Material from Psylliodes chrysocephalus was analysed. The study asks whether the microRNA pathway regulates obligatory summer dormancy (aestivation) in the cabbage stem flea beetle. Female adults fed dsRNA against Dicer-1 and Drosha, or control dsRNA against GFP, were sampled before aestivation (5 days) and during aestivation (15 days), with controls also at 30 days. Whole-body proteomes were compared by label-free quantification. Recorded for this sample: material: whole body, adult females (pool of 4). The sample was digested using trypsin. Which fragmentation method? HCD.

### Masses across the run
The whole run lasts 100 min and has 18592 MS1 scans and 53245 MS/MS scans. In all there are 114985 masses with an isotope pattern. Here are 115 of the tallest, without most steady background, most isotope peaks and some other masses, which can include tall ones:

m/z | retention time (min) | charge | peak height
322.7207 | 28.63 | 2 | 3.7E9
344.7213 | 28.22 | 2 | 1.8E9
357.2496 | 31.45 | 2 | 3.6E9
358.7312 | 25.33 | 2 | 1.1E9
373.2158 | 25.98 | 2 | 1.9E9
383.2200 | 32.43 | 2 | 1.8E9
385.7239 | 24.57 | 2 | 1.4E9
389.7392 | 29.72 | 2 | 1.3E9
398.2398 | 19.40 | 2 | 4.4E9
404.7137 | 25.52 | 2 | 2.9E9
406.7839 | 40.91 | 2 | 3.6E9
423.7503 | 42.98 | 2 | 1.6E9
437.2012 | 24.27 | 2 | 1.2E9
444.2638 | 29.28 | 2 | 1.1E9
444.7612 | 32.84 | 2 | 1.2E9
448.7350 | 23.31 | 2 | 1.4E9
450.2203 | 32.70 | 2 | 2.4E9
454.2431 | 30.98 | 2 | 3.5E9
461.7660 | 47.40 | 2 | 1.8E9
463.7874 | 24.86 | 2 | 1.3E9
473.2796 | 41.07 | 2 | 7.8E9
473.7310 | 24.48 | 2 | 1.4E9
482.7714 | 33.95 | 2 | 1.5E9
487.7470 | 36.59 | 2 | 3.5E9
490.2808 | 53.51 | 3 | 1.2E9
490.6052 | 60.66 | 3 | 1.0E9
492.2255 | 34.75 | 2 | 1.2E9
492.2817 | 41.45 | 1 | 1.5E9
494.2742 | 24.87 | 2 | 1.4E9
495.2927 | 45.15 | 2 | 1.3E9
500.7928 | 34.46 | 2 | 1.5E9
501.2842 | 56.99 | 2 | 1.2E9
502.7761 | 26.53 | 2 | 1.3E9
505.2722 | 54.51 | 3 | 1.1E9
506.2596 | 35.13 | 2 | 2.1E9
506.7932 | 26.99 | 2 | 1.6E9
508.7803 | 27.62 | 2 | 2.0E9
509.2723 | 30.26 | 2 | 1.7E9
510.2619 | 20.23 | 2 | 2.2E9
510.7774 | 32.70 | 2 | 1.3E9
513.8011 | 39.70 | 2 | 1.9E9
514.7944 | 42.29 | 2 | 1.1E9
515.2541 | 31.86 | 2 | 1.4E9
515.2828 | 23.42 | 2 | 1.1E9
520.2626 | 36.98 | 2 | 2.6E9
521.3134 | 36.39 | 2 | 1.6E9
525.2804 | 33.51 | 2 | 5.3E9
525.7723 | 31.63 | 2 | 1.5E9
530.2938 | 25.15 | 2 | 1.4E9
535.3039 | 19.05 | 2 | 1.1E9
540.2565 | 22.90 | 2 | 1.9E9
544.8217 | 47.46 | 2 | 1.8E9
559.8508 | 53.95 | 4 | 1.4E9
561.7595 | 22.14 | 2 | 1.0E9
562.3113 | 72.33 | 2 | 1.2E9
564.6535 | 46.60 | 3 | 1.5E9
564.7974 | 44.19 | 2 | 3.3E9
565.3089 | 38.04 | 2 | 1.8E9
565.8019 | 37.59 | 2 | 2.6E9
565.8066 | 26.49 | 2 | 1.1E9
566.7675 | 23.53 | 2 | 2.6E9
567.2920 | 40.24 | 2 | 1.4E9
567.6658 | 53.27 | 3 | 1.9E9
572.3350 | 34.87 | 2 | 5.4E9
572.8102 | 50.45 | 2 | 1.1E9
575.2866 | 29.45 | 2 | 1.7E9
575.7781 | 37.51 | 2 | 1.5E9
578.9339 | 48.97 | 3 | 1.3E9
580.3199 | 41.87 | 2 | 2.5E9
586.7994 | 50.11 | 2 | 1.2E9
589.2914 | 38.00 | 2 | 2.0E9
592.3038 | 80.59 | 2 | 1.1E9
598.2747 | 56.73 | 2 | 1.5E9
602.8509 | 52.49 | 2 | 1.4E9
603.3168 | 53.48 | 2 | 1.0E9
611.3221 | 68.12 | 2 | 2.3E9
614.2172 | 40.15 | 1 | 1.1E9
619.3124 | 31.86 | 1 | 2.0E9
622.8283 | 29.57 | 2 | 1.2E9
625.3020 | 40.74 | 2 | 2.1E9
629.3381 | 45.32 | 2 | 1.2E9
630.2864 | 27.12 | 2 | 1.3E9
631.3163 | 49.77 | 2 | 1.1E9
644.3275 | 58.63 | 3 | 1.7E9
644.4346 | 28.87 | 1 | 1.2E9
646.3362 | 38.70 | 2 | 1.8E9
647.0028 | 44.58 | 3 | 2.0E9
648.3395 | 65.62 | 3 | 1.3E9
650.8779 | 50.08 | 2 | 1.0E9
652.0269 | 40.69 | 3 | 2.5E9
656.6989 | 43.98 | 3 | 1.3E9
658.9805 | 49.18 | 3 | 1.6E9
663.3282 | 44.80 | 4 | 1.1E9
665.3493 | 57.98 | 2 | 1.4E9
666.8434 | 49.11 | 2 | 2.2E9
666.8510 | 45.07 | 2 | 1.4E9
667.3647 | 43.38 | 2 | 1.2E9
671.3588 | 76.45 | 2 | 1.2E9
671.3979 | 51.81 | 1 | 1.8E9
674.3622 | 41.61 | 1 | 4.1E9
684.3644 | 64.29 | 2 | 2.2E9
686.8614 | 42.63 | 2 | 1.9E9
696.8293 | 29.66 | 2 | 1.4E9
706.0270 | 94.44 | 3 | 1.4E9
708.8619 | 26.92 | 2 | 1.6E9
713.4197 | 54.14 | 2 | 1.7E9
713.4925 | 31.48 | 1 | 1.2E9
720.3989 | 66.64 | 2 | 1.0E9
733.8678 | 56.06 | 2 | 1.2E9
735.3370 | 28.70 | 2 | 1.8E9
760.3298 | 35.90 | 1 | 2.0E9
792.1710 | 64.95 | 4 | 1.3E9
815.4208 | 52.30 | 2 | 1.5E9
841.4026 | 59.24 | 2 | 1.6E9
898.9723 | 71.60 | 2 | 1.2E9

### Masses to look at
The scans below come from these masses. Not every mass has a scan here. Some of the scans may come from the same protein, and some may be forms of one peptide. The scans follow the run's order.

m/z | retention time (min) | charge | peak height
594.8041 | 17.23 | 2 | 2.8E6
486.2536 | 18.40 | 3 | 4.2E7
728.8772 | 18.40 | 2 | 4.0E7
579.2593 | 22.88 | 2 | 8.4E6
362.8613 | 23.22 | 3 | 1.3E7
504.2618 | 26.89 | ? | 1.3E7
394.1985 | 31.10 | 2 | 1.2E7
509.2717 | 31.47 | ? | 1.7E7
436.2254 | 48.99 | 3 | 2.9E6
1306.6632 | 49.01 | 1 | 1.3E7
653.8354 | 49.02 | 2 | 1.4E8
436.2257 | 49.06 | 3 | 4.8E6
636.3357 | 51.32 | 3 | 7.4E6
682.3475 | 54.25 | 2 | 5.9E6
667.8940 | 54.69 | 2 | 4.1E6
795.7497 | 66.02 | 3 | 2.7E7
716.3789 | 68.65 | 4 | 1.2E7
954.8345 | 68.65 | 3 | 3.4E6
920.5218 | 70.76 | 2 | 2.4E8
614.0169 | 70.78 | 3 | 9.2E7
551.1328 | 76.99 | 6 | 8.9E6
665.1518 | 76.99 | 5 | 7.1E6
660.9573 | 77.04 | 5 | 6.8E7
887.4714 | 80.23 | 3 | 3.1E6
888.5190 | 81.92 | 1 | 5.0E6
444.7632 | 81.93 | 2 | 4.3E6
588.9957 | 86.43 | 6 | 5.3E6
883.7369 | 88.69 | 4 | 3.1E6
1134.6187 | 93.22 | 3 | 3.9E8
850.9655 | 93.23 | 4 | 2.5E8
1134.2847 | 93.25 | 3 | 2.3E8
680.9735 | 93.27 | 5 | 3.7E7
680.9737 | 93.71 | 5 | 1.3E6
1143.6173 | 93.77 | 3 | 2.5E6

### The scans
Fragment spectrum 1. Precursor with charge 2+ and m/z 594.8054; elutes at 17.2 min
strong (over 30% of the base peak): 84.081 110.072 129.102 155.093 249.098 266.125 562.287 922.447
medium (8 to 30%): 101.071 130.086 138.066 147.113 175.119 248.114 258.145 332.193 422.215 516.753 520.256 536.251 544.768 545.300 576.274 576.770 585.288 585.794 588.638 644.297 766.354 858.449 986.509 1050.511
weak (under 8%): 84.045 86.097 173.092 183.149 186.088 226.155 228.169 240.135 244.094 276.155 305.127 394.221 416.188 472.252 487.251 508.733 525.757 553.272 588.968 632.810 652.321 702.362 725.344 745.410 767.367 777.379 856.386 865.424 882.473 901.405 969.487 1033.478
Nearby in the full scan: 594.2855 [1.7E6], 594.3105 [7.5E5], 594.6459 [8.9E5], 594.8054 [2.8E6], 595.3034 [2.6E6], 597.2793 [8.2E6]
Explained peaks: none
Match: not identified

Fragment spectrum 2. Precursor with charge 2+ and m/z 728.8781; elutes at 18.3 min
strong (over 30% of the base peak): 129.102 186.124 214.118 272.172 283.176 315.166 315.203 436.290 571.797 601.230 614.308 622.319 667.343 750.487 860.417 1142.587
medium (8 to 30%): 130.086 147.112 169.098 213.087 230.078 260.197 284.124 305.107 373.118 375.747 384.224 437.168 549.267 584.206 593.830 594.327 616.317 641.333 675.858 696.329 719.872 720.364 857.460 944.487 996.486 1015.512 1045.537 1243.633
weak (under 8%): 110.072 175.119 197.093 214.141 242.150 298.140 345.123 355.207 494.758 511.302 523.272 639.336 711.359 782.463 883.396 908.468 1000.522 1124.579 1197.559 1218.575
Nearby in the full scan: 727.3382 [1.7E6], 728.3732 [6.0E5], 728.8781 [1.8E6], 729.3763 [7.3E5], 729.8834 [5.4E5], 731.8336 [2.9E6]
Explained peaks:
y1 +K	147.112
y2 +I	260.197
y4 +C(+57.02)E	549.267
y7 +PVD	860.417
y8++ +K	494.758
y9 +G	1045.537
y9++	523.272
y10 +P	1142.587
y10++	571.797
y11 +T	1243.633
y11++	622.319
b2 +NV	214.118
b3 +T	315.166
b11	1197.559
y1-H2O	129.102
y1-NH3	130.086
y10-H2O	1124.579
b2-NH3	197.093
b3-NH3	298.140
a2	186.124
precursor-H2O++	719.872
precursor-NH3++	720.364
internal PGK	283.176
internal TPGK	384.224
internal PGKPVD	594.327
internal PVDC(+57.02)E	601.230
Match: NVTPGKPVDC(+57.02)EIK
Reliability: firm
Other possibilities: none
Protein: Aconitate hydratase, mitochondrial (PSYICH_LOCUS15597, A0A9P0GMS2)

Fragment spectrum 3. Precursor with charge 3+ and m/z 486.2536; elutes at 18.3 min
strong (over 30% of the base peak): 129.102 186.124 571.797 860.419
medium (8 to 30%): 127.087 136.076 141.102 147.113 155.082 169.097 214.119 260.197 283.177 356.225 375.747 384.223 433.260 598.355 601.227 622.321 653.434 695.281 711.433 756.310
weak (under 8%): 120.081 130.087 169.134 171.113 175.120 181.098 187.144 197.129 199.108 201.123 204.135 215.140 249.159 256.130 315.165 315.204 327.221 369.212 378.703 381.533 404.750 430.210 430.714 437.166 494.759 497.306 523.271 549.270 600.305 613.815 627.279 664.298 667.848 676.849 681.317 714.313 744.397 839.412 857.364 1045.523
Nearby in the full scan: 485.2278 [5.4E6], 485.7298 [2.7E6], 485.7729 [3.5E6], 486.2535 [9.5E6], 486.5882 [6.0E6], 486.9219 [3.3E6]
The same neutral mass as scan 2, in a different charge state and at about the same time. Shared peaks include scan 2's y1, y2, y4, y7, y8++, y9++, y10++ and y11++.
Explained peaks:
y1 +K	147.113
y2 +I	260.197
y4 +C(+57.02)E	549.270
y5 +D	664.298
y7 +PV	860.419
y7++	430.714
y8++ +K	494.759
y9++ +G	523.271
y10++ +P	571.797
y10+++	381.533
y11++ +T	622.321
b2 +NV	214.119
b3 +T	315.165
y1-H2O	129.102
y1-NH3	130.087
y11-NH3++	613.815
a2	186.124
internal PG-CO	127.087
internal PG	155.082
internal PV-CO	169.134
internal TP-CO	171.113
internal TP-H2O	181.098
internal PV	197.129
internal TP	199.108
internal VT	201.123
internal TPG	256.130
internal PGK	283.177
internal TPGK	384.223
internal PVDC(+57.02)E	601.227
internal PVDC(+57.02)EI	714.313
Match: NVTPGKPVDC(+57.02)EIK
Reliability: firm
Other possibilities: none
Protein: Aconitate hydratase, mitochondrial (PSYICH_LOCUS15597, A0A9P0GMS2)

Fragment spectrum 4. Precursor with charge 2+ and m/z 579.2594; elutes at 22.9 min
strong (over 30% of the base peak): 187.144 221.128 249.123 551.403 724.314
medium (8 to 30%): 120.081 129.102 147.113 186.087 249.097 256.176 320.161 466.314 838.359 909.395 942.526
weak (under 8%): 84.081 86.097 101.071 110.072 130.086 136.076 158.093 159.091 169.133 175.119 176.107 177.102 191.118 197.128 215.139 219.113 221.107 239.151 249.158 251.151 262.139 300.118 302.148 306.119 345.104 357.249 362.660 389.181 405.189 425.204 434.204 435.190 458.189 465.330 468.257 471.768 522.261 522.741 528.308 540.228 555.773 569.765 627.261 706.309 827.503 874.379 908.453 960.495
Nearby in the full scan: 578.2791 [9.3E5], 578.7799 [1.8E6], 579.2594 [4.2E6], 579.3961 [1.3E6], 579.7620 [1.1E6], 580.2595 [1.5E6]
Explained peaks:
y1 +K	147.113
y2 +D	262.139
y3 +Y	425.204
y4 +D	540.228
y5 +S	627.261
y6 +P	724.314
y6++	362.660
y7 +N	838.359
y8 +A	909.395
b2 +TF	249.123
b3 +A	320.161
b4 +N	434.204
y1-H2O	129.102
y1-NH3	130.086
y6-H2O	706.309
b3-H2O	302.148
a2	221.128
internal AN-CO	158.093
internal AN	186.087
internal FA-CO	191.118
internal FA	219.113
internal PSD	300.118
imm(K-NH3)	84.081
imm(F)	120.081
imm(Y)	136.076
Match: TFANPSDYDK
Reliability: firm
Other possibilities: none
Protein: Aconitate hydratase, mitochondrial (PSYICH_LOCUS15597, A0A9P0GMS2)

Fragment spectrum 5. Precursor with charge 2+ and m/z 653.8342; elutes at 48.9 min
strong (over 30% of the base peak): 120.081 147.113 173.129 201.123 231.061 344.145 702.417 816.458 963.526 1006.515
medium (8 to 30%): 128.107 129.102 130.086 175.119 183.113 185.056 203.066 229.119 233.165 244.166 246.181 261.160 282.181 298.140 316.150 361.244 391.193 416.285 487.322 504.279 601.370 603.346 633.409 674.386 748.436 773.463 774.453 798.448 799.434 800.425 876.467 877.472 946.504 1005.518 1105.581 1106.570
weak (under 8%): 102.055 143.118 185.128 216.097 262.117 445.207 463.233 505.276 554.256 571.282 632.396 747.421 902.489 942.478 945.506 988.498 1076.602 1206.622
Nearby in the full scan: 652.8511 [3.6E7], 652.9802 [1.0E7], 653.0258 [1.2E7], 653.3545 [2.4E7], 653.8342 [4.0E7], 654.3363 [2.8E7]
Explained peaks:
y1 +K	147.113
y2 +V	246.181
y4 +GI	416.285
y5 +A	487.322
y6 +N	601.370
y7 +T	702.417
y8 +N	816.458
y9 +F	963.526
y10 +L	1076.602
b2 +DD	231.061
b3 +L	344.145
y1-H2O	129.102
y1-NH3	130.086
y8-H2O	798.448
y8-NH3	799.434
y9-NH3	946.504
a2	203.066
a3	316.150
internal NT	216.097
internal DL	229.119
internal LF-CO	233.165
internal LF	261.160
internal FN	262.117
imm(F)	120.081
Match: DDLFNTNAGIVK
Reliability: firm
Other possibilities: none
Protein: Malate dehydrogenase, mitochondrial (PSYICH_LOCUS1346, A0A9P0CJV0)
Probable second peptide in the scan: VTVEEDGTITIK, charge 2, m/z 652.85; its peaks: b2 201.123, y3 361.244, y6 632.396, y7 747.421, y8 876.467

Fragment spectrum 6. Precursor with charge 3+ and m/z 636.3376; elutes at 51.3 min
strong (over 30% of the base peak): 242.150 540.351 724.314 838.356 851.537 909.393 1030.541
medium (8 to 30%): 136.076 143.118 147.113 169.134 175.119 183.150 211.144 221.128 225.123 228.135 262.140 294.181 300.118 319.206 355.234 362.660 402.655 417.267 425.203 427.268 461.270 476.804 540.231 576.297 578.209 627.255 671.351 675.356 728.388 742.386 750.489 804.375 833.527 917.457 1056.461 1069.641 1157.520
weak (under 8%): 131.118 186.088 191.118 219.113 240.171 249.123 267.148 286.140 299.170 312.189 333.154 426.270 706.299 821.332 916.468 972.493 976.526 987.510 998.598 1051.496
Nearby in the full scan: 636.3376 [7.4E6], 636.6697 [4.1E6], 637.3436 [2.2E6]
Compared with scan 4, the neutral mass is about 749.49 Da heavier. The peaks in common include scan 4's y2, y3, y4, y5, y6, y6++, y7 and y8. Shifted by that mass: scan 4's b2 to 998.598 (b9 here), b3 to 1069.641 (b10 here).
Explained peaks:
y1 +K	147.113
y2 +D	262.140
y3 +Y	425.203
y4 +D	540.231
y5 +S	627.255
y6 +P	724.314
y6++	362.660
y7 +N	838.356
y8 +A	909.393
y9 +F	1056.461
y10 +T	1157.520
b4	427.268
b5 +L	540.351
b6++ +P	319.206
b7 +L	750.489
b8 +T	851.537
b8++	426.270
b9 +F	998.598
b10 +A	1069.641
y6-H2O	706.299
y7-NH3	821.332
b8-H2O	833.527
b8-H2O++	417.267
internal LP-CO	183.150
internal QG	186.088
internal FA-CO	191.118
internal LP	211.144
internal FA	219.113
internal TF-CO	221.128
internal TF	249.123
internal QGI	299.170
internal PSD	300.118
internal FAN	333.154
internal PSDYD	578.209
imm(Y)	136.076
Match: KQGILPLTFANPSDYDK
Reliability: firm
Other possibilities: none
Protein: Aconitate hydratase, mitochondrial (PSYICH_LOCUS15597, A0A9P0GMS2)

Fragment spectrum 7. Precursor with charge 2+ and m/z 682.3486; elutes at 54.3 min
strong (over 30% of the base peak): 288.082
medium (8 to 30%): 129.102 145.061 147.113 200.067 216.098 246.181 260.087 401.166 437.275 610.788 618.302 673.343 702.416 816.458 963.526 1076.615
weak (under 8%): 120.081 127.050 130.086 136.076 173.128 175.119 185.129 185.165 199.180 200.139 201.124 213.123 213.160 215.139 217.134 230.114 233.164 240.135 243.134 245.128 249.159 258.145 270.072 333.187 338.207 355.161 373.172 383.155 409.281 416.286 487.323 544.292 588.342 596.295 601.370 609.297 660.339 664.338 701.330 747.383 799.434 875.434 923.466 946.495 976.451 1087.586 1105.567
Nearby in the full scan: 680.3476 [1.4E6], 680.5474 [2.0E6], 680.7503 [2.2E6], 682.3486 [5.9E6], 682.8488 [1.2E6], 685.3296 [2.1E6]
Compared with scan 5, the neutral mass is about 57.03 Da heavier. Shared peaks include scan 5's y2, y4, y5, y6, y7, y8, y9 and y10. Shifted by that mass: that scan's b2 to 288.082, b3 to 401.166.
Explained peaks:
y1 +K	147.113
y2 +V	246.181
y4 +GI	416.286
y5 +A	487.323
y6 +N	601.370
y7 +T	702.416
y8 +N	816.458
y9 +F	963.526
y10 +L	1076.615
b2 +(+57.02)-DD	288.082
b3 +L	401.166
y1-H2O	129.102
y1-NH3	130.086
y8-NH3	799.434
y9-NH3	946.495
b2-H2O	270.072
b3-H2O	383.155
a1	145.061
a2	260.087
a3	373.172
precursor-H2O++	673.343
internal IV-CO	185.165
internal IV	213.160
internal NT	216.098
imm(F)	120.081
Match: (+57.02)-DDLFNTNAGIVK
Reliability: fair
Other possibilities: none
Protein: Malate dehydrogenase, mitochondrial (PSYICH_LOCUS1346, A0A9P0CJV0), if the peptide is right

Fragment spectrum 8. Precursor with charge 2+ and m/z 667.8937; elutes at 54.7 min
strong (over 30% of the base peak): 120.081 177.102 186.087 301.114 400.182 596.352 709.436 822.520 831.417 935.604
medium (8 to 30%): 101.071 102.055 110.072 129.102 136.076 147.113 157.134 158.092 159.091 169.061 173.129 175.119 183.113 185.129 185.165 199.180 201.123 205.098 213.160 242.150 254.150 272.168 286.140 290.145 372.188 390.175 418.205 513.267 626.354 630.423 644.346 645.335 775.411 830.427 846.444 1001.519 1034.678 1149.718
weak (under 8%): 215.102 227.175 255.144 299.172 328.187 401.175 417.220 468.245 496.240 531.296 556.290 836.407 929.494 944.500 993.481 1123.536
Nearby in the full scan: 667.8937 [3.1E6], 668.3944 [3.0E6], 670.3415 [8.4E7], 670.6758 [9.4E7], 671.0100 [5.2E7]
Explained peaks:
y1 +R	175.119
y6	596.352
y7 +I	709.436
y8 +I	822.520
y9 +I	935.604
y10 +V	1034.678
b2 +NA	186.087
b3 +N(+0.98)	301.114
b4 +V	400.182
b5 +I	513.267
b6 +I	626.354
y2-NH3	255.144
b2-NH3	169.061
b5-NH3	496.240
a2	158.092
a4	372.188
internal VI-CO	185.165
internal II-CO	199.180
internal VI	213.160
internal N(+0.98)V	215.102
internal II	227.175
internal GVP	254.150
internal AN(+0.98)V	286.140
internal N(+0.98)VI	328.187
Match: NAN(+0.98)VIIIPAGVPR
Reliability: firm
Other possibilities: none
Protein: Malate dehydrogenase, mitochondrial (PSYICH_LOCUS1346, A0A9P0CJV0)

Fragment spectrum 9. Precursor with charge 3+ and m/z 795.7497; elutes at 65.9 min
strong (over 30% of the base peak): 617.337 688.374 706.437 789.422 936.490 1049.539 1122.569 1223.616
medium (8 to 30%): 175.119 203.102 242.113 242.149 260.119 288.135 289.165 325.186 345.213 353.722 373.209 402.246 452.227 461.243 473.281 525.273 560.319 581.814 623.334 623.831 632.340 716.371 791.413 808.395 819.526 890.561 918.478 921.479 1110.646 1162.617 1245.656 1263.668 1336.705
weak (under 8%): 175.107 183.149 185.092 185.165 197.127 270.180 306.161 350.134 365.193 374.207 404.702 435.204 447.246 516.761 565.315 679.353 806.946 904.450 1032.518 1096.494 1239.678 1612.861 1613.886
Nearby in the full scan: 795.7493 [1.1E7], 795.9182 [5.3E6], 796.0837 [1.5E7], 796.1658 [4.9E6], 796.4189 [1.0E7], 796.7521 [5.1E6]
Explained peaks:
y1 +R	175.119
y2 +N	289.165
y3 +L	402.246
y4 +A	473.281
y5 +S	560.319
y6 +G	617.337
y7 +A	688.374
y8 +T	789.422
y9 +F	936.490
y10 +W	1122.569
y11 +T	1223.616
y12 +I	1336.705
b3 +LNH	365.193
b4 +S	452.227
b5 +L	565.315
b6 +N	679.353
b7 +E	808.395
b7++	404.702
b8 +L	921.479
b8++	461.243
b9 +Q	1049.539
b9++	525.273
b10 +I	1162.617
b10++	581.814
b11 +T	1263.668
b11++	632.340
y9-H2O	918.478
b4-NH3	435.204
b8-NH3	904.450
b9-NH3	1032.518
b9-NH3++	516.761
b11-H2O	1245.656
b11-H2O++	623.334
b11-NH3++	623.831
b12-H2O++	716.371
internal LQ	242.149
internal TW	288.135
Match: LNHSLNELQITWFTAGSALNR
Reliability: firm
Other possibilities: none
Protein: Aconitate hydratase, mitochondrial (PSYICH_LOCUS15597, A0A9P0GMS2)

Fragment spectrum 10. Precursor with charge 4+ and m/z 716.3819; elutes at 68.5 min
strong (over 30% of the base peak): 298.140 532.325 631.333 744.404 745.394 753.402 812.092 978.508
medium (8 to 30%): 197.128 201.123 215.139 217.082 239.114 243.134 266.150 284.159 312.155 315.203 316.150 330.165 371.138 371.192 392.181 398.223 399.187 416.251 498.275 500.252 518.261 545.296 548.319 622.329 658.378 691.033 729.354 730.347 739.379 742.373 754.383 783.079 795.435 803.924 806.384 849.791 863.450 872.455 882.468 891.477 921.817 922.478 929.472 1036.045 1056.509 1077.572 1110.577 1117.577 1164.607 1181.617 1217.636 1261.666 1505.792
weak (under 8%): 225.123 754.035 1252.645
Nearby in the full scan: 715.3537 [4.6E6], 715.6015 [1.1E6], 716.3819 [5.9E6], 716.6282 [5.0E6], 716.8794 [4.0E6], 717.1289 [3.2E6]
Explained peaks:
y3 +PAK	315.203
y4 +T	416.251
y5 +E	545.296
y6 +I	658.378
y7 +H	795.435
y7++	398.223
y8 +S	882.468
y9++ +L	498.275
y10 +D	1110.577
y11 +A	1181.617
y12 +A	1252.645
y15 +PGV	1505.792
y15++	753.402
y16++ +T	803.924
y17++ +H	872.455
y20++ +DLV	1036.045
y20+++	691.033
y21++ +Y	1117.577
y21+++	745.394
y22+++ +L	783.079
y23++ +S	1217.636
y23+++	812.092
y24+++ +L	849.791
y26+++ +SE	921.817
b3 +VSE	316.150
y2-NH3	201.123
y17-H2O++	863.450
b3-H2O	298.140
internal EL-CO	215.139
internal SE	217.082
internal EL-H2O	225.123
internal HT	239.114
internal EL	243.134
internal SEL-H2O	312.155
internal SEL	330.165
internal AADL	371.192
internal LYD	392.181
internal ETPA	399.187
Match: VSELSLYDLVHTPGVAADLSHIETPAK
Reliability: good
Other possibilities: none
Protein: Malate dehydrogenase, mitochondrial (PSYICH_LOCUS1346, A0A9P0CJV0)

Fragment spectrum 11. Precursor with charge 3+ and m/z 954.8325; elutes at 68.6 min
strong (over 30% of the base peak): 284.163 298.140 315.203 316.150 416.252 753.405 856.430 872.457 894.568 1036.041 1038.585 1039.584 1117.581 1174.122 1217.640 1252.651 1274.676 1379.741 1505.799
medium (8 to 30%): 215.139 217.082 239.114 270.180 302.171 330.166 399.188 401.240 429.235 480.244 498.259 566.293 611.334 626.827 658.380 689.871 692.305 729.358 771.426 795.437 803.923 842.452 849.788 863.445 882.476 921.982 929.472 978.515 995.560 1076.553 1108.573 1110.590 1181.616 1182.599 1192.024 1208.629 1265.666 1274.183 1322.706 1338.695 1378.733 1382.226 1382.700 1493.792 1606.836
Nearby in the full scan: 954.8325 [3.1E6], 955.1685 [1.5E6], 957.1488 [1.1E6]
Same neutral mass as scan 10, at another charge and at about the same time. Shared peaks include that scan's y15, y15++, y16++, y17++, y20++, y21++, y23++ and y24+++.
Explained peaks:
y3 +PAK	315.203
y4 +T	416.252
y6 +IE	658.380
y7 +H	795.437
y8 +S	882.476
y9 +L	995.560
y10 +D	1110.590
y11 +A	1181.616
y12 +A	1252.651
y12++	626.827
y15 +PGV	1505.799
y15++	753.405
y16 +T	1606.836
y16++	803.923
y17++ +H	872.457
y18++ +V	921.982
y19++ +L	978.515
y20++ +D	1036.041
y21++ +Y	1117.581
y22++ +L	1174.122
y23++ +S	1217.640
y24++ +L	1274.183
y24+++	849.788
y25++ +E	1338.695
y26++ +S	1382.226
b3 +VSE	316.150
b4 +L	429.235
y17-H2O++	863.445
y21-H2O++	1108.573
y23-H2O++	1208.629
b3-H2O	298.140
b5-H2O	498.259
b6-H2O	611.334
b14-H2O	1493.792
b24-H2O++	1265.666
a4	401.240
internal SE	217.082
internal HT	239.114
internal SEL	330.166
internal ETPA	399.188
y24++ isotope	1274.676
Match: VSELSLYDLVHTPGVAADLSHIETPAK
Reliability: firm
Other possibilities: none
Protein: Malate dehydrogenase, mitochondrial (PSYICH_LOCUS1346, A0A9P0CJV0)

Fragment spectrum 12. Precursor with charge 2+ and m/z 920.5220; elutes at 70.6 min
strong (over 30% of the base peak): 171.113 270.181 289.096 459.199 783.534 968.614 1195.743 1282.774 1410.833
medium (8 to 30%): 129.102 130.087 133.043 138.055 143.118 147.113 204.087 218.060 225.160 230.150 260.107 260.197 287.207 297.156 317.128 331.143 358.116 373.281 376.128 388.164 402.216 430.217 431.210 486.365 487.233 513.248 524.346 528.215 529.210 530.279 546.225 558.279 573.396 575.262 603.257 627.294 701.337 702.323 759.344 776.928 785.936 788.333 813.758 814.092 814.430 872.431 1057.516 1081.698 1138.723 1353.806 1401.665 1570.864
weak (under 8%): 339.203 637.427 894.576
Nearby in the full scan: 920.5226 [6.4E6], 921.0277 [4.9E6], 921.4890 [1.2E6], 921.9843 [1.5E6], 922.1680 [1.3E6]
Explained peaks:
y1 +K	147.113
y2 +L	260.197
y3 +L	373.281
y4 +L	486.365
y5 +S	573.396
y7 +PL	783.534
y9 +GQ	968.614
y10 +I	1081.698
y11 +G	1138.723
y12 +G	1195.743
y13 +S	1282.774
y14 +A	1353.806
y15 +G	1410.833
y16 +C(+57.02)	1570.864
y16++	785.936
b2 +VA	171.113
b3 +V	270.181
b5 +C(+57.02)G	487.233
b8 +ASG	702.323
b9 +G	759.344
b10 +I	872.431
b12 +GQ	1057.516
y1-H2O	129.102
y1-NH3	130.087
y16-H2O++	776.928
b7-H2O	627.294
a2	143.118
internal C(+57.02)G	218.060
internal VC(+57.02)	260.107
internal C(+57.02)GA	289.096
internal VC(+57.02)G	317.128
internal AVC(+57.02)	331.143
internal QPL	339.203
internal C(+57.02)GAS	376.128
internal AVC(+57.02)G	388.164
internal PLSLL	524.346
internal PLSLLL	637.427
imm(C(cam))	133.043
Match: VAVC(+57.02)GASGGIGQPLSLLLK
Reliability: firm
Other possibilities: none
Protein: Malate dehydrogenase, mitochondrial (PSYICH_LOCUS1346, A0A9P0CJV0)

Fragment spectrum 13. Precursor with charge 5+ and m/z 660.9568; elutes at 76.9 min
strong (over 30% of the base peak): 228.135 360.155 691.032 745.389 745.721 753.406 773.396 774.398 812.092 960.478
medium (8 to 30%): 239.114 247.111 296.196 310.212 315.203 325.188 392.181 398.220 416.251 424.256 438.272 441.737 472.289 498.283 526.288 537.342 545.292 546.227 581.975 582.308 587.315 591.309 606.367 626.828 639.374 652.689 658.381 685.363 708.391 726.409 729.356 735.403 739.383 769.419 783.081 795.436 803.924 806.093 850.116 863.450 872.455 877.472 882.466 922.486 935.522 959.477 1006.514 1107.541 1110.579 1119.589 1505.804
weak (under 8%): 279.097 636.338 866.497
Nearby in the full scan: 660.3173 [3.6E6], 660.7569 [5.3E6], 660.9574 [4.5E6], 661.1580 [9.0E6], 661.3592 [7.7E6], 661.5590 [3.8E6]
Explained peaks:
y3 +PAK	315.203
y4 +T	416.251
y5 +E	545.292
y6 +I	658.381
y7 +H	795.436
y7++	398.220
y8 +S	882.466
y8++	441.737
y9++ +L	498.283
y10 +D	1110.579
y11++ +A	591.309
y12++ +A	626.828
y15 +PGV	1505.804
y16++ +T	803.924
y17++ +H	872.455
y17+++	581.975
y19+++ +LV	652.689
y20+++ +D	691.032
y21+++ +Y	745.389
y22+++ +L	783.081
y23+++ +S	812.092
b2 +IN	228.135
b3 +P	325.188
b4 +L	438.272
b5 +V	537.342
b8 +SEL	866.497
y11-H2O++	582.308
y17-H2O++	863.450
b6-H2O	606.367
b7-H2O	735.403
b9-H2O	935.522
internal HT	239.114
internal YD	279.097
internal PLV	310.212
internal LYD	392.181
internal NPLV	424.256
internal PLVSE	526.288
internal PLVSEL	639.374
y21+++ isotope	745.721
Match: INPLVSELSLYDLVHTPGVAADLSHIETPAK picked at isotope +1
Reliability: firm
Other possibilities: none
Protein: Malate dehydrogenase, mitochondrial (PSYICH_LOCUS1346, A0A9P0CJV0)

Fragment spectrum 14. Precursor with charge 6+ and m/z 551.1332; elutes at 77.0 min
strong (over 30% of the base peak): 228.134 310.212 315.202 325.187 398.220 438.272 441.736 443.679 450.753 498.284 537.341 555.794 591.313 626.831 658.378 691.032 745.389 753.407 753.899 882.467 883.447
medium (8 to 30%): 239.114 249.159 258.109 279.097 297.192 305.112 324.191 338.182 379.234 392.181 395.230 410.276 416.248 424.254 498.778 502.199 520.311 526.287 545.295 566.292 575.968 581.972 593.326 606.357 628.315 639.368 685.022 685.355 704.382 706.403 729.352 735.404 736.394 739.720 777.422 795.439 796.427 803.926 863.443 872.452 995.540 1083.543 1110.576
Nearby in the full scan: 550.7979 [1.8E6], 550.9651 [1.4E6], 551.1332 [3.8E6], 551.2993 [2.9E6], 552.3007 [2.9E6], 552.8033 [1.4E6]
Explained peaks:
y3 +PAK	315.202
y4 +T	416.248
y5 +E	545.295
y6 +I	658.378
y7 +H	795.439
y7++	398.220
y8 +S	882.467
y8++	441.736
y9 +L	995.540
y9++	498.284
y10 +D	1110.576
y10++	555.794
y11++ +A	591.313
y12++ +A	626.831
y16++	803.926
y17++ +H	872.452
y17+++	581.972
y20+++ +DLV	691.032
y21+++ +Y	745.389
b2 +IN	228.134
b3 +P	325.187
b4 +L	438.272
b5 +V	537.341
b7 +SE	753.407
y7-H2O	777.422
y17-H2O++	863.443
b5-NH3	520.311
b6-H2O	606.357
b7-H2O	735.404
b7-NH3	736.394
a3	297.192
a4	410.276
internal HT	239.114
internal AAD	258.109
internal YD	279.097
internal PLV	310.212
internal VHT	338.182
internal LYD	392.181
internal NPLV	424.254
internal PLVSE	526.287
internal PLVSEL	639.368
Match: INPLVSELSLYDLVHTPGVAADLSHIETPAK picked at isotope +2
Reliability: firm
Other possibilities: none
Protein: Malate dehydrogenase, mitochondrial (PSYICH_LOCUS1346, A0A9P0CJV0)

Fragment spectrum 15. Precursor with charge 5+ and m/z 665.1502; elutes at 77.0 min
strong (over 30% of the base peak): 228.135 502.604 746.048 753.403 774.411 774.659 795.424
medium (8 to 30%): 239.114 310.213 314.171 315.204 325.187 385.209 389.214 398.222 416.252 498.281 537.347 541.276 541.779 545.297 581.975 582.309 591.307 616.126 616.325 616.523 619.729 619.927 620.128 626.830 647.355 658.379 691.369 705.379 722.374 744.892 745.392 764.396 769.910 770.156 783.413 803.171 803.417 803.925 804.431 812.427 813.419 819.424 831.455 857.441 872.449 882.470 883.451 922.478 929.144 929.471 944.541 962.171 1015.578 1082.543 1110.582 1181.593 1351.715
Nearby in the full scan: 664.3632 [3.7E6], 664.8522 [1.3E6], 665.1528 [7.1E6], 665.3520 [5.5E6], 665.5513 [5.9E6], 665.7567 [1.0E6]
Compared with scan 10, the neutral mass is about 459.22 Da heavier. The peaks in common include that scan's y6, y7, y7++, y8, y9++, y10, y16++ and y17++.
Explained peaks:
y3 +PAK	315.204
y4 +T	416.252
y5 +E	545.297
y6 +I	658.379
y7 +H	795.424
y7++	398.222
y8 +S	882.470
y9++ +L	498.281
y10 +D	1110.582
y11++ +A	591.307
y12++ +A	626.830
y13 +V	1351.715
y15+++ +PG	502.604
y16++ +T	803.925
y17++ +H	872.449
y17+++	581.975
y23+++	819.424
y26+++ +SEL	929.144
y27+++ +V	962.171
y29^5 +PL	619.729
b2 +IN	228.135
b3 +P	325.187
b5 +LV	537.347
b7 +SE	753.403
y7-H2O++	389.214
y11-H2O++	582.309
y15-NH3++	744.892
internal HT	239.114
internal PLV	310.213
y29^5 isotope	619.927
y29^5 2nd isotope	620.128
y16++ isotope	804.431
y26+++ isotope	929.471
Match: INPLVSELSLYDLVHTPGVAADLSHIETPAK and a sodium ion in place of a proton (+21.982 Da), position not fixed by the fragments
Reliability: good
Other possibilities: none
Protein: Malate dehydrogenase, mitochondrial (PSYICH_LOCUS1346, A0A9P0CJV0)

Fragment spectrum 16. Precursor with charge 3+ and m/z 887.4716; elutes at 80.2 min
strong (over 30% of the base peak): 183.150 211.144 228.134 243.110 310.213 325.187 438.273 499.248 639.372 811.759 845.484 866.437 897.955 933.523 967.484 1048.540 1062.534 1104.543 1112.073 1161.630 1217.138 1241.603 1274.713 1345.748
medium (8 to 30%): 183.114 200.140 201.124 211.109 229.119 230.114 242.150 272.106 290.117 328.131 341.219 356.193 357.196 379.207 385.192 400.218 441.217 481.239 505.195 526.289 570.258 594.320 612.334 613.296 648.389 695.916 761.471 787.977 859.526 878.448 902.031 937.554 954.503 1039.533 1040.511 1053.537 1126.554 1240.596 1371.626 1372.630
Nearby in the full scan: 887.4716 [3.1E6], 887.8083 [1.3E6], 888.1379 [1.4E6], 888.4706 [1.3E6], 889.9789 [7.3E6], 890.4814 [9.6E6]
Explained peaks:
y2 +SH	243.110
y3 +L	356.193
y6 +AAD	613.296
y8++ +GV	385.192
y9 +P	866.437
y10 +T	967.484
y11 +H	1104.543
y17++	897.955
y18++ +L	954.503
y20++ +SE	1062.534
y21++ +V	1112.073
y23++ +PL	1217.138
y23+++	811.759
b2 +IN	228.134
b3 +P	325.187
b4 +L	438.273
y20-H2O++	1053.537
b2-NH3	211.109
a2	200.140
internal VAA	242.150
internal PLV	310.213
internal PLVSE	526.289
internal PLVSEL	639.372
Match: INPLVSELSLYDLVHTPGVAADLSH
Reliability: firm
Other possibilities: none
Protein: Malate dehydrogenase, mitochondrial (PSYICH_LOCUS1346, A0A9P0CJV0)

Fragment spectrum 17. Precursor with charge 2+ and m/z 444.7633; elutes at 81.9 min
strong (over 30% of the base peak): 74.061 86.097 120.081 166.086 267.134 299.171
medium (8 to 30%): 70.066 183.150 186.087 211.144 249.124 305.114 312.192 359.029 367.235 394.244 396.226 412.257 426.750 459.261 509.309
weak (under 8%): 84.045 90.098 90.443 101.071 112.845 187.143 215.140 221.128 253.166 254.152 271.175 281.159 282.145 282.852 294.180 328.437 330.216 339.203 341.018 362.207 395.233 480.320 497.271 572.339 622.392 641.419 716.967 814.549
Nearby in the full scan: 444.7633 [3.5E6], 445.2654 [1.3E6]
Explained peaks:
y1 +F	166.086
y2 +T	267.134
b2 +QG	186.087
b3 +I	299.171
b4 +L	412.257
b5 +P	509.309
b6 +L	622.392
y2-H2O	249.124
y3-H2O	362.207
y4-H2O	459.261
y5-H2O	572.339
b3-H2O	281.159
b3-NH3	282.145
b4-H2O	394.244
b4-NH3	395.233
a1	101.071
a3	271.175
internal LP-CO	183.150
internal LT-CO	187.143
internal LP	211.144
internal LT	215.140
internal PLT-H2O	294.180
internal PLT	312.192
imm(P)	70.066
imm(T)	74.061
imm(Q-NH3)	84.045
imm(L/I)	86.097
imm(F)	120.081
Match: QGILPLTF
Reliability: firm
Other possibilities: none
Protein: Aconitate hydratase, mitochondrial (PSYICH_LOCUS15597, A0A9P0GMS2)

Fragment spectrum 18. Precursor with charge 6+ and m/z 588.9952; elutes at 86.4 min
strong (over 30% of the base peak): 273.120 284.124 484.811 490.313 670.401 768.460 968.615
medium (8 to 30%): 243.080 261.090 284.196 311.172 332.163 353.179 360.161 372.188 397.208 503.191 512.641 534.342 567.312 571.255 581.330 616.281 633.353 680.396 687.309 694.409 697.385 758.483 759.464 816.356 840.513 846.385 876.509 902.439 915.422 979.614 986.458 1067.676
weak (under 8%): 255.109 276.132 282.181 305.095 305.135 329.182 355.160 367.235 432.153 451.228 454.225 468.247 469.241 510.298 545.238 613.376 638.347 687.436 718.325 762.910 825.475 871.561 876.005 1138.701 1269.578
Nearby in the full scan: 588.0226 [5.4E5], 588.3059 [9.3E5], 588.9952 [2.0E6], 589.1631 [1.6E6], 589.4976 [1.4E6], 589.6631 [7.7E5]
Explained peaks:
y6	687.436
y7 +A	758.483
y8 +I	871.561
y9 +P	968.615
y9++	484.811
y10 +V	1067.676
y10++	534.342
y11 +A	1138.701
y12++ +S	613.376
y13++ +N	670.401
y15++ +PV	768.460
y15+++	512.641
y16++ +N	825.475
y17++ +T	876.005
b5	545.238
b6 +A	616.281
b7 +A	687.309
b8 +E	816.356
b9 +V	915.422
b10 +A	986.458
b13 +PDA	1269.578
y15-H2O++	759.464
internal NSA-H2O	255.109
internal NSA	273.120
internal PIA	282.181
internal APD	284.124
internal LIG	284.196
internal NPV	311.172
internal ITN	329.182
internal APDA	355.160
internal VNSA	372.188
internal EVAP	397.208
internal AEC(+57.02)A	432.153
internal PVNSA	469.241
internal PDALIG	567.312
internal PIAAEV	581.330
Match: ALAEC(+57.02)AAEVAPDALIGIITNPVNSAVPIAAEVLKK
Reliability: firm
Other possibilities: none
Protein: Malate dehydrogenase, mitochondrial (PSYICH_LOCUS1346, A0A9P0CJV0)

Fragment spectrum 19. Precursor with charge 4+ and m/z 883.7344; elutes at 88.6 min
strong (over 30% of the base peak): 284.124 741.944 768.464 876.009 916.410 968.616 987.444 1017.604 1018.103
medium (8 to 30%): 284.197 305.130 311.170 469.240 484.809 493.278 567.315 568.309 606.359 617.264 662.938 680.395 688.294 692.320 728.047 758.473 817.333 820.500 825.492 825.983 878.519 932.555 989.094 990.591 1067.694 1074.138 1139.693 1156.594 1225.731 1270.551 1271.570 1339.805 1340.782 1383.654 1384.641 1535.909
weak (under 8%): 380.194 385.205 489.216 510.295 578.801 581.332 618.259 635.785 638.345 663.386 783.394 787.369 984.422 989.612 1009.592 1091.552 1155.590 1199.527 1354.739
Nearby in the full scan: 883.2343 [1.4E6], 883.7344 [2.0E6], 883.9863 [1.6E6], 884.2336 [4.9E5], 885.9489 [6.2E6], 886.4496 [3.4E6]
Explained peaks:
y7	758.473
y9 +PI	968.616
y9++	484.809
y10 +V	1067.694
y12 +SA	1225.731
y13 +N	1339.805
y15 +PV	1535.909
y15++	768.464
y16++ +N	825.492
y17++ +T	876.009
y18++ +I	932.555
y19++ +I	989.094
y20++ +G	1017.604
y21++ +I	1074.138
b4	385.205
internal APD	284.124
internal LIG	284.197
internal NPV	311.170
internal PVNSA	469.240
internal PDALI	510.295
internal PDALIG	567.315
internal PVNSAV	568.309
internal PIAAEV	581.332
y20++ isotope	1018.103
Match: ALAEC(+57.02)AAEVAPDALIGIITNPVNSAVPIAAEVLKK picked at isotope +3
Reliability: good
Other possibilities: none
Protein: Malate dehydrogenase, mitochondrial (PSYICH_LOCUS1346, A0A9P0CJV0)

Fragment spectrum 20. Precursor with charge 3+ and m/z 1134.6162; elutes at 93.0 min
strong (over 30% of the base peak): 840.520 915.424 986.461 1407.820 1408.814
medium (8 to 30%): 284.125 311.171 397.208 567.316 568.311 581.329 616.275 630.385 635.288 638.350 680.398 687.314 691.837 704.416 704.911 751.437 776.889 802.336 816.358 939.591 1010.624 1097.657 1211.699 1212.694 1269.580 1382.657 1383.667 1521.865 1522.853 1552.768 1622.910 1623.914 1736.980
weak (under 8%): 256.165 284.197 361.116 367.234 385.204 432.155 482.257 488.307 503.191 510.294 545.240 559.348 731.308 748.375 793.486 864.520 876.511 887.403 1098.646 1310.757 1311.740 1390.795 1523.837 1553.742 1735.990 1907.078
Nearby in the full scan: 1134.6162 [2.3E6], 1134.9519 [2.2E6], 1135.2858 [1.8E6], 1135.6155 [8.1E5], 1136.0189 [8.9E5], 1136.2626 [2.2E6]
Explained peaks:
y4	488.307
y5 +A	559.348
y6 +A	630.385
y8 +PI	840.520
y9 +V	939.591
y10 +A	1010.624
y11 +S	1097.657
y12 +N	1211.699
y13 +V	1310.757
y14 +P	1407.820
y14++	704.416
y15 +N	1521.865
y16 +T	1622.910
y17 +I	1735.990
b3 +ALA	256.165
b4 +E	385.204
b5 +C(+57.02)	545.240
b6 +A	616.275
b7 +A	687.314
b8 +E	816.358
b9 +V	915.424
b10 +A	986.461
b13 +PDA	1269.580
b14 +L	1382.657
b16 +IG	1552.768
y14-NH3	1390.795
internal APD	284.125
internal LIG	284.197
internal NPV	311.171
internal AEC(+57.02)	361.116
internal EVAP	397.208
internal AEC(+57.02)A	432.155
internal PIAAE	482.257
internal PDALI	510.294
internal PDALIG	567.316
internal PVNSAV	568.311
internal PIAAEV	581.329
y12 isotope	1212.694
b14 isotope	1383.667
y14 isotope	1408.814
y16 isotope	1623.914
y17 isotope	1736.980
Match: ALAEC(+57.02)AAEVAPDALIGIITNPVNSAVPIAAEVLK picked at isotope +1
Reliability: tentative
Other possibilities: ALAEC(+57.02)AAEVAPDALIGIITN(+0.98)PVNSAVPIAAEVLK (speculative); ALAEC(+57.02)AAEVAPDALIGIITNPVN(+0.98)SAVPIAAEVLK (speculative)
Protein: Malate dehydrogenase, mitochondrial (PSYICH_LOCUS1346, A0A9P0CJV0)

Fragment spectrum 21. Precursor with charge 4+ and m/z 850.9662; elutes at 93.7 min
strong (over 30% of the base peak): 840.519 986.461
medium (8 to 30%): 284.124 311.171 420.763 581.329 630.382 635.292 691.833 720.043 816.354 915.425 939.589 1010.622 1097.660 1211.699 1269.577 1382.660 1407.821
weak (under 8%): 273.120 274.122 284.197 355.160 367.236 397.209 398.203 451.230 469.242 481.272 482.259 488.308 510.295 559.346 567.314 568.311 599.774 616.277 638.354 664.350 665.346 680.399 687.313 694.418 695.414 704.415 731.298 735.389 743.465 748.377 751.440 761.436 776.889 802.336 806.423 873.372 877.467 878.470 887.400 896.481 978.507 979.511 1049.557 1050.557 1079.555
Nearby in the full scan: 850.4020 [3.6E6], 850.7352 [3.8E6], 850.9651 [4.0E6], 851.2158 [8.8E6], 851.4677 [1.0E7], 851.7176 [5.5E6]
Against scan 18, the neutral mass is about 128.09 Da lighter. The peaks in common include scan 18's b6, b7, b8, b9, b10 and b13. Moved by the same mass, divided by the ion's charge: scan 18's y6 to 559.346 (y5 here), y7 to 630.382 (y6 here), y8 to 743.465 (y7 here), y9 to 840.519 (y8 here), y9++ to 420.763 (y8++ here).
Explained peaks:
y4	488.308
y5 +A	559.346
y6 +A	630.382
y7 +I	743.465
y8 +P	840.519
y8++	420.763
y9 +V	939.589
y10 +A	1010.622
y11 +S	1097.660
y12 +N	1211.699
y14 +PV	1407.821
y14++	704.415
y15++ +N	761.436
b6	616.277
b7 +A	687.313
b8 +E	816.354
b9 +V	915.425
b10 +A	986.461
b13 +PDA	1269.577
b14 +L	1382.660
y14-H2O++	695.414
internal NSA	273.120
internal APD	284.124
internal LIG	284.197
internal NPV	311.171
internal APDA	355.160
internal EVAP	397.209
internal PVNS	398.203
internal PVNSA	469.242
internal PIAAE	482.259
internal PDALI	510.295
internal PDALIG	567.314
internal PVNSAV	568.311
internal PIAAEV	581.329
Match: ALAEC(+57.02)AAEVAPDALIGIITNPVNSAVPIAAEVLK
Reliability: firm
Other possibilities: none
Protein: Malate dehydrogenase, mitochondrial (PSYICH_LOCUS1346, A0A9P0CJV0)

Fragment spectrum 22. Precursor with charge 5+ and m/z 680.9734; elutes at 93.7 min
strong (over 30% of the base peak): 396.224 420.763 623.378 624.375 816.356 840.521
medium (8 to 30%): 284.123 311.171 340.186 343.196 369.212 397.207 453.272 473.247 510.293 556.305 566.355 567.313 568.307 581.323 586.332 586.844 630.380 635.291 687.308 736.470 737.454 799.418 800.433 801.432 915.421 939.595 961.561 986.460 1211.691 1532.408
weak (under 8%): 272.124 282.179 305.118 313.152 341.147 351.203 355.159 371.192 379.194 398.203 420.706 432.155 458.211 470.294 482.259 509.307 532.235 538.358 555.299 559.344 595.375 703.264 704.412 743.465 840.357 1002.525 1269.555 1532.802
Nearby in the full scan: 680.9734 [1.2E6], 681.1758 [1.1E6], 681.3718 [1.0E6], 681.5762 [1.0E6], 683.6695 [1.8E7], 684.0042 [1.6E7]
Same neutral mass as scan 21, in a different charge state and at about the same time. Shared peaks include scan 21's y5, y6, y7, y8, y8++, y9, y12 and y14++.
Explained peaks:
y5	559.344
y6 +A	630.380
y7 +I	743.465
y8 +P	840.521
y8++	420.763
y9 +V	939.595
y9++	470.294
y12 +NSA	1211.691
y14++ +PV	704.412
b7	687.308
b8 +E	816.356
b9 +V	915.421
b10 +A	986.460
b13 +PDA	1269.555
internal AAE	272.124
internal PIA	282.179
internal APD	284.123
internal NPV	311.171
internal TNP	313.152
internal APDA	355.159
internal AAEV	371.192
internal EVAP	397.207
internal PVNS	398.203
internal AEC(+57.02)A	432.155
internal PIAAE	482.259
internal PDALI	510.293
internal PDALIG	567.313
internal PVNSAV	568.307
Match: ALAEC(+57.02)AAEVAPDALIGIITNPVNSAVPIAAEVLK
Reliability: good
Other possibilities: none
Protein: Malate dehydrogenase, mitochondrial (PSYICH_LOCUS1346, A0A9P0CJV0)

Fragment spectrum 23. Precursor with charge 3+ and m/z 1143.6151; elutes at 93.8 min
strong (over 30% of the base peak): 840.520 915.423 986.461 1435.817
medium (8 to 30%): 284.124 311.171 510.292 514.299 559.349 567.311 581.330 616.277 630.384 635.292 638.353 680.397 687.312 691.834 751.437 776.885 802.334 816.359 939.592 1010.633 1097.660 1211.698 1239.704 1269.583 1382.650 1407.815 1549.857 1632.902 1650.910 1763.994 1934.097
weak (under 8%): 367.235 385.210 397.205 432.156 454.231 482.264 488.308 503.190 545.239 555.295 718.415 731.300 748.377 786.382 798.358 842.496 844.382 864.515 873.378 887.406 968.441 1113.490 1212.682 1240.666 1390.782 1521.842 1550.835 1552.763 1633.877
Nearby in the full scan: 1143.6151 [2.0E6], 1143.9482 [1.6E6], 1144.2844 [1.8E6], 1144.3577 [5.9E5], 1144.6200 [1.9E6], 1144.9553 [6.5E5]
Explained peaks: none
Match: none found

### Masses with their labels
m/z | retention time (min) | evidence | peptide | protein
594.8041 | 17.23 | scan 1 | not assigned | -
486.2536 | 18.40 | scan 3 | NVTPGKPVDC(+57.02)EIK | Aconitate hydratase, mitochondrial (A0A9P0GMS2)
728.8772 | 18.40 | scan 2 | NVTPGKPVDC(+57.02)EIK | Aconitate hydratase, mitochondrial (A0A9P0GMS2)
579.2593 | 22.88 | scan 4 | TFANPSDYDK | Aconitate hydratase, mitochondrial (A0A9P0GMS2)
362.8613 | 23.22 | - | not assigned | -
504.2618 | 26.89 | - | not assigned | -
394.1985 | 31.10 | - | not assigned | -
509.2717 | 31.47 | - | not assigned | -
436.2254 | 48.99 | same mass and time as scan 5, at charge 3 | DDLFNTNAGIVK | Malate dehydrogenase, mitochondrial (A0A9P0CJV0)
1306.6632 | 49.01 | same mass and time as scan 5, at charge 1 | DDLFNTNAGIVK | Malate dehydrogenase, mitochondrial (A0A9P0CJV0)
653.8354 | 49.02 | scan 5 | DDLFNTNAGIVK | Malate dehydrogenase, mitochondrial (A0A9P0CJV0)
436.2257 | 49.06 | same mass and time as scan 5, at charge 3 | DDLFNTNAGIVK | Malate dehydrogenase, mitochondrial (A0A9P0CJV0)
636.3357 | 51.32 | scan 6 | KQGILPLTFANPSDYDK | Aconitate hydratase, mitochondrial (A0A9P0GMS2)
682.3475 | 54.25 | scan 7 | (+57.02)-DDLFNTNAGIVK (uncertain) | Malate dehydrogenase, mitochondrial (A0A9P0CJV0), if the peptide is right
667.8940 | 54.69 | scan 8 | NAN(+0.98)VIIIPAGVPR | Malate dehydrogenase, mitochondrial (A0A9P0CJV0)
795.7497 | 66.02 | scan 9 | LNHSLNELQITWFTAGSALNR | Aconitate hydratase, mitochondrial (A0A9P0GMS2)
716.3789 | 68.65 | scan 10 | VSELSLYDLVHTPGVAADLSHIETPAK | Malate dehydrogenase, mitochondrial (A0A9P0CJV0)
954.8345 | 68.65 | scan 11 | VSELSLYDLVHTPGVAADLSHIETPAK | Malate dehydrogenase, mitochondrial (A0A9P0CJV0)
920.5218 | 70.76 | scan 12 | VAVC(+57.02)GASGGIGQPLSLLLK | Malate dehydrogenase, mitochondrial (A0A9P0CJV0)
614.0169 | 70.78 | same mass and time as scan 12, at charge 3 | VAVC(+57.02)GASGGIGQPLSLLLK | Malate dehydrogenase, mitochondrial (A0A9P0CJV0)
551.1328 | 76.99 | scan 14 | INPLVSELSLYDLVHTPGVAADLSHIETPAK picked at isotope +2 | Malate dehydrogenase, mitochondrial (A0A9P0CJV0)
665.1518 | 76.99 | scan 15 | INPLVSELSLYDLVHTPGVAADLSHIETPAK with a sodium ion in place of a proton (+21.982 Da) (unlocalised) | Malate dehydrogenase, mitochondrial (A0A9P0CJV0)
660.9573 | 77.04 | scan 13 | INPLVSELSLYDLVHTPGVAADLSHIETPAK picked at isotope +1 | Malate dehydrogenase, mitochondrial (A0A9P0CJV0)
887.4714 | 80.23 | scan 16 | INPLVSELSLYDLVHTPGVAADLSH | Malate dehydrogenase, mitochondrial (A0A9P0CJV0)
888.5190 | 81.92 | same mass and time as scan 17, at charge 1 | QGILPLTF | Aconitate hydratase, mitochondrial (A0A9P0GMS2)
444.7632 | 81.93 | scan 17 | QGILPLTF | Aconitate hydratase, mitochondrial (A0A9P0GMS2)
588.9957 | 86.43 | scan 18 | ALAEC(+57.02)AAEVAPDALIGIITNPVNSAVPIAAEVLKK | Malate dehydrogenase, mitochondrial (A0A9P0CJV0)
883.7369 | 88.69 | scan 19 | ALAEC(+57.02)AAEVAPDALIGIITNPVNSAVPIAAEVLKK picked at isotope +3 | Malate dehydrogenase, mitochondrial (A0A9P0CJV0)
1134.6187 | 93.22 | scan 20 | ALAEC(+57.02)AAEVAPDALIGIITNPVNSAVPIAAEVLK picked at isotope +1 (modification uncertain) | Malate dehydrogenase, mitochondrial (A0A9P0CJV0)
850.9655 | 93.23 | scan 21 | ALAEC(+57.02)AAEVAPDALIGIITNPVNSAVPIAAEVLK | Malate dehydrogenase, mitochondrial (A0A9P0CJV0)
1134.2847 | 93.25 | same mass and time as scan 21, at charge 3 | ALAEC(+57.02)AAEVAPDALIGIITNPVNSAVPIAAEVLK | Malate dehydrogenase, mitochondrial (A0A9P0CJV0)
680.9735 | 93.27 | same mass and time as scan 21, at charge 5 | ALAEC(+57.02)AAEVAPDALIGIITNPVNSAVPIAAEVLK | Malate dehydrogenase, mitochondrial (A0A9P0CJV0)
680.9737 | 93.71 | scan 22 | ALAEC(+57.02)AAEVAPDALIGIITNPVNSAVPIAAEVLK | Malate dehydrogenase, mitochondrial (A0A9P0CJV0)
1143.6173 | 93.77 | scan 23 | not assigned | -

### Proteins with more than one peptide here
- Scans 2, 3, 4, 6, 9 and 17: 5 peptides of Aconitate hydratase, mitochondrial (PSYICH_LOCUS15597, A0A9P0GMS2). These scans cover residues 707-723, 737-749 and 760-780 of its 786 residues.
- Scans 5, 8, 10, 11, 12, 13, 14, 15, 16, 18, 19, 20, 21 and 22: 8 peptides of Malate dehydrogenase, mitochondrial (PSYICH_LOCUS1346, A0A9P0CJV0). These scans cover residues 26-75, 91-103 and 110-156 of its 335 residues. Scan 7 may belong here too.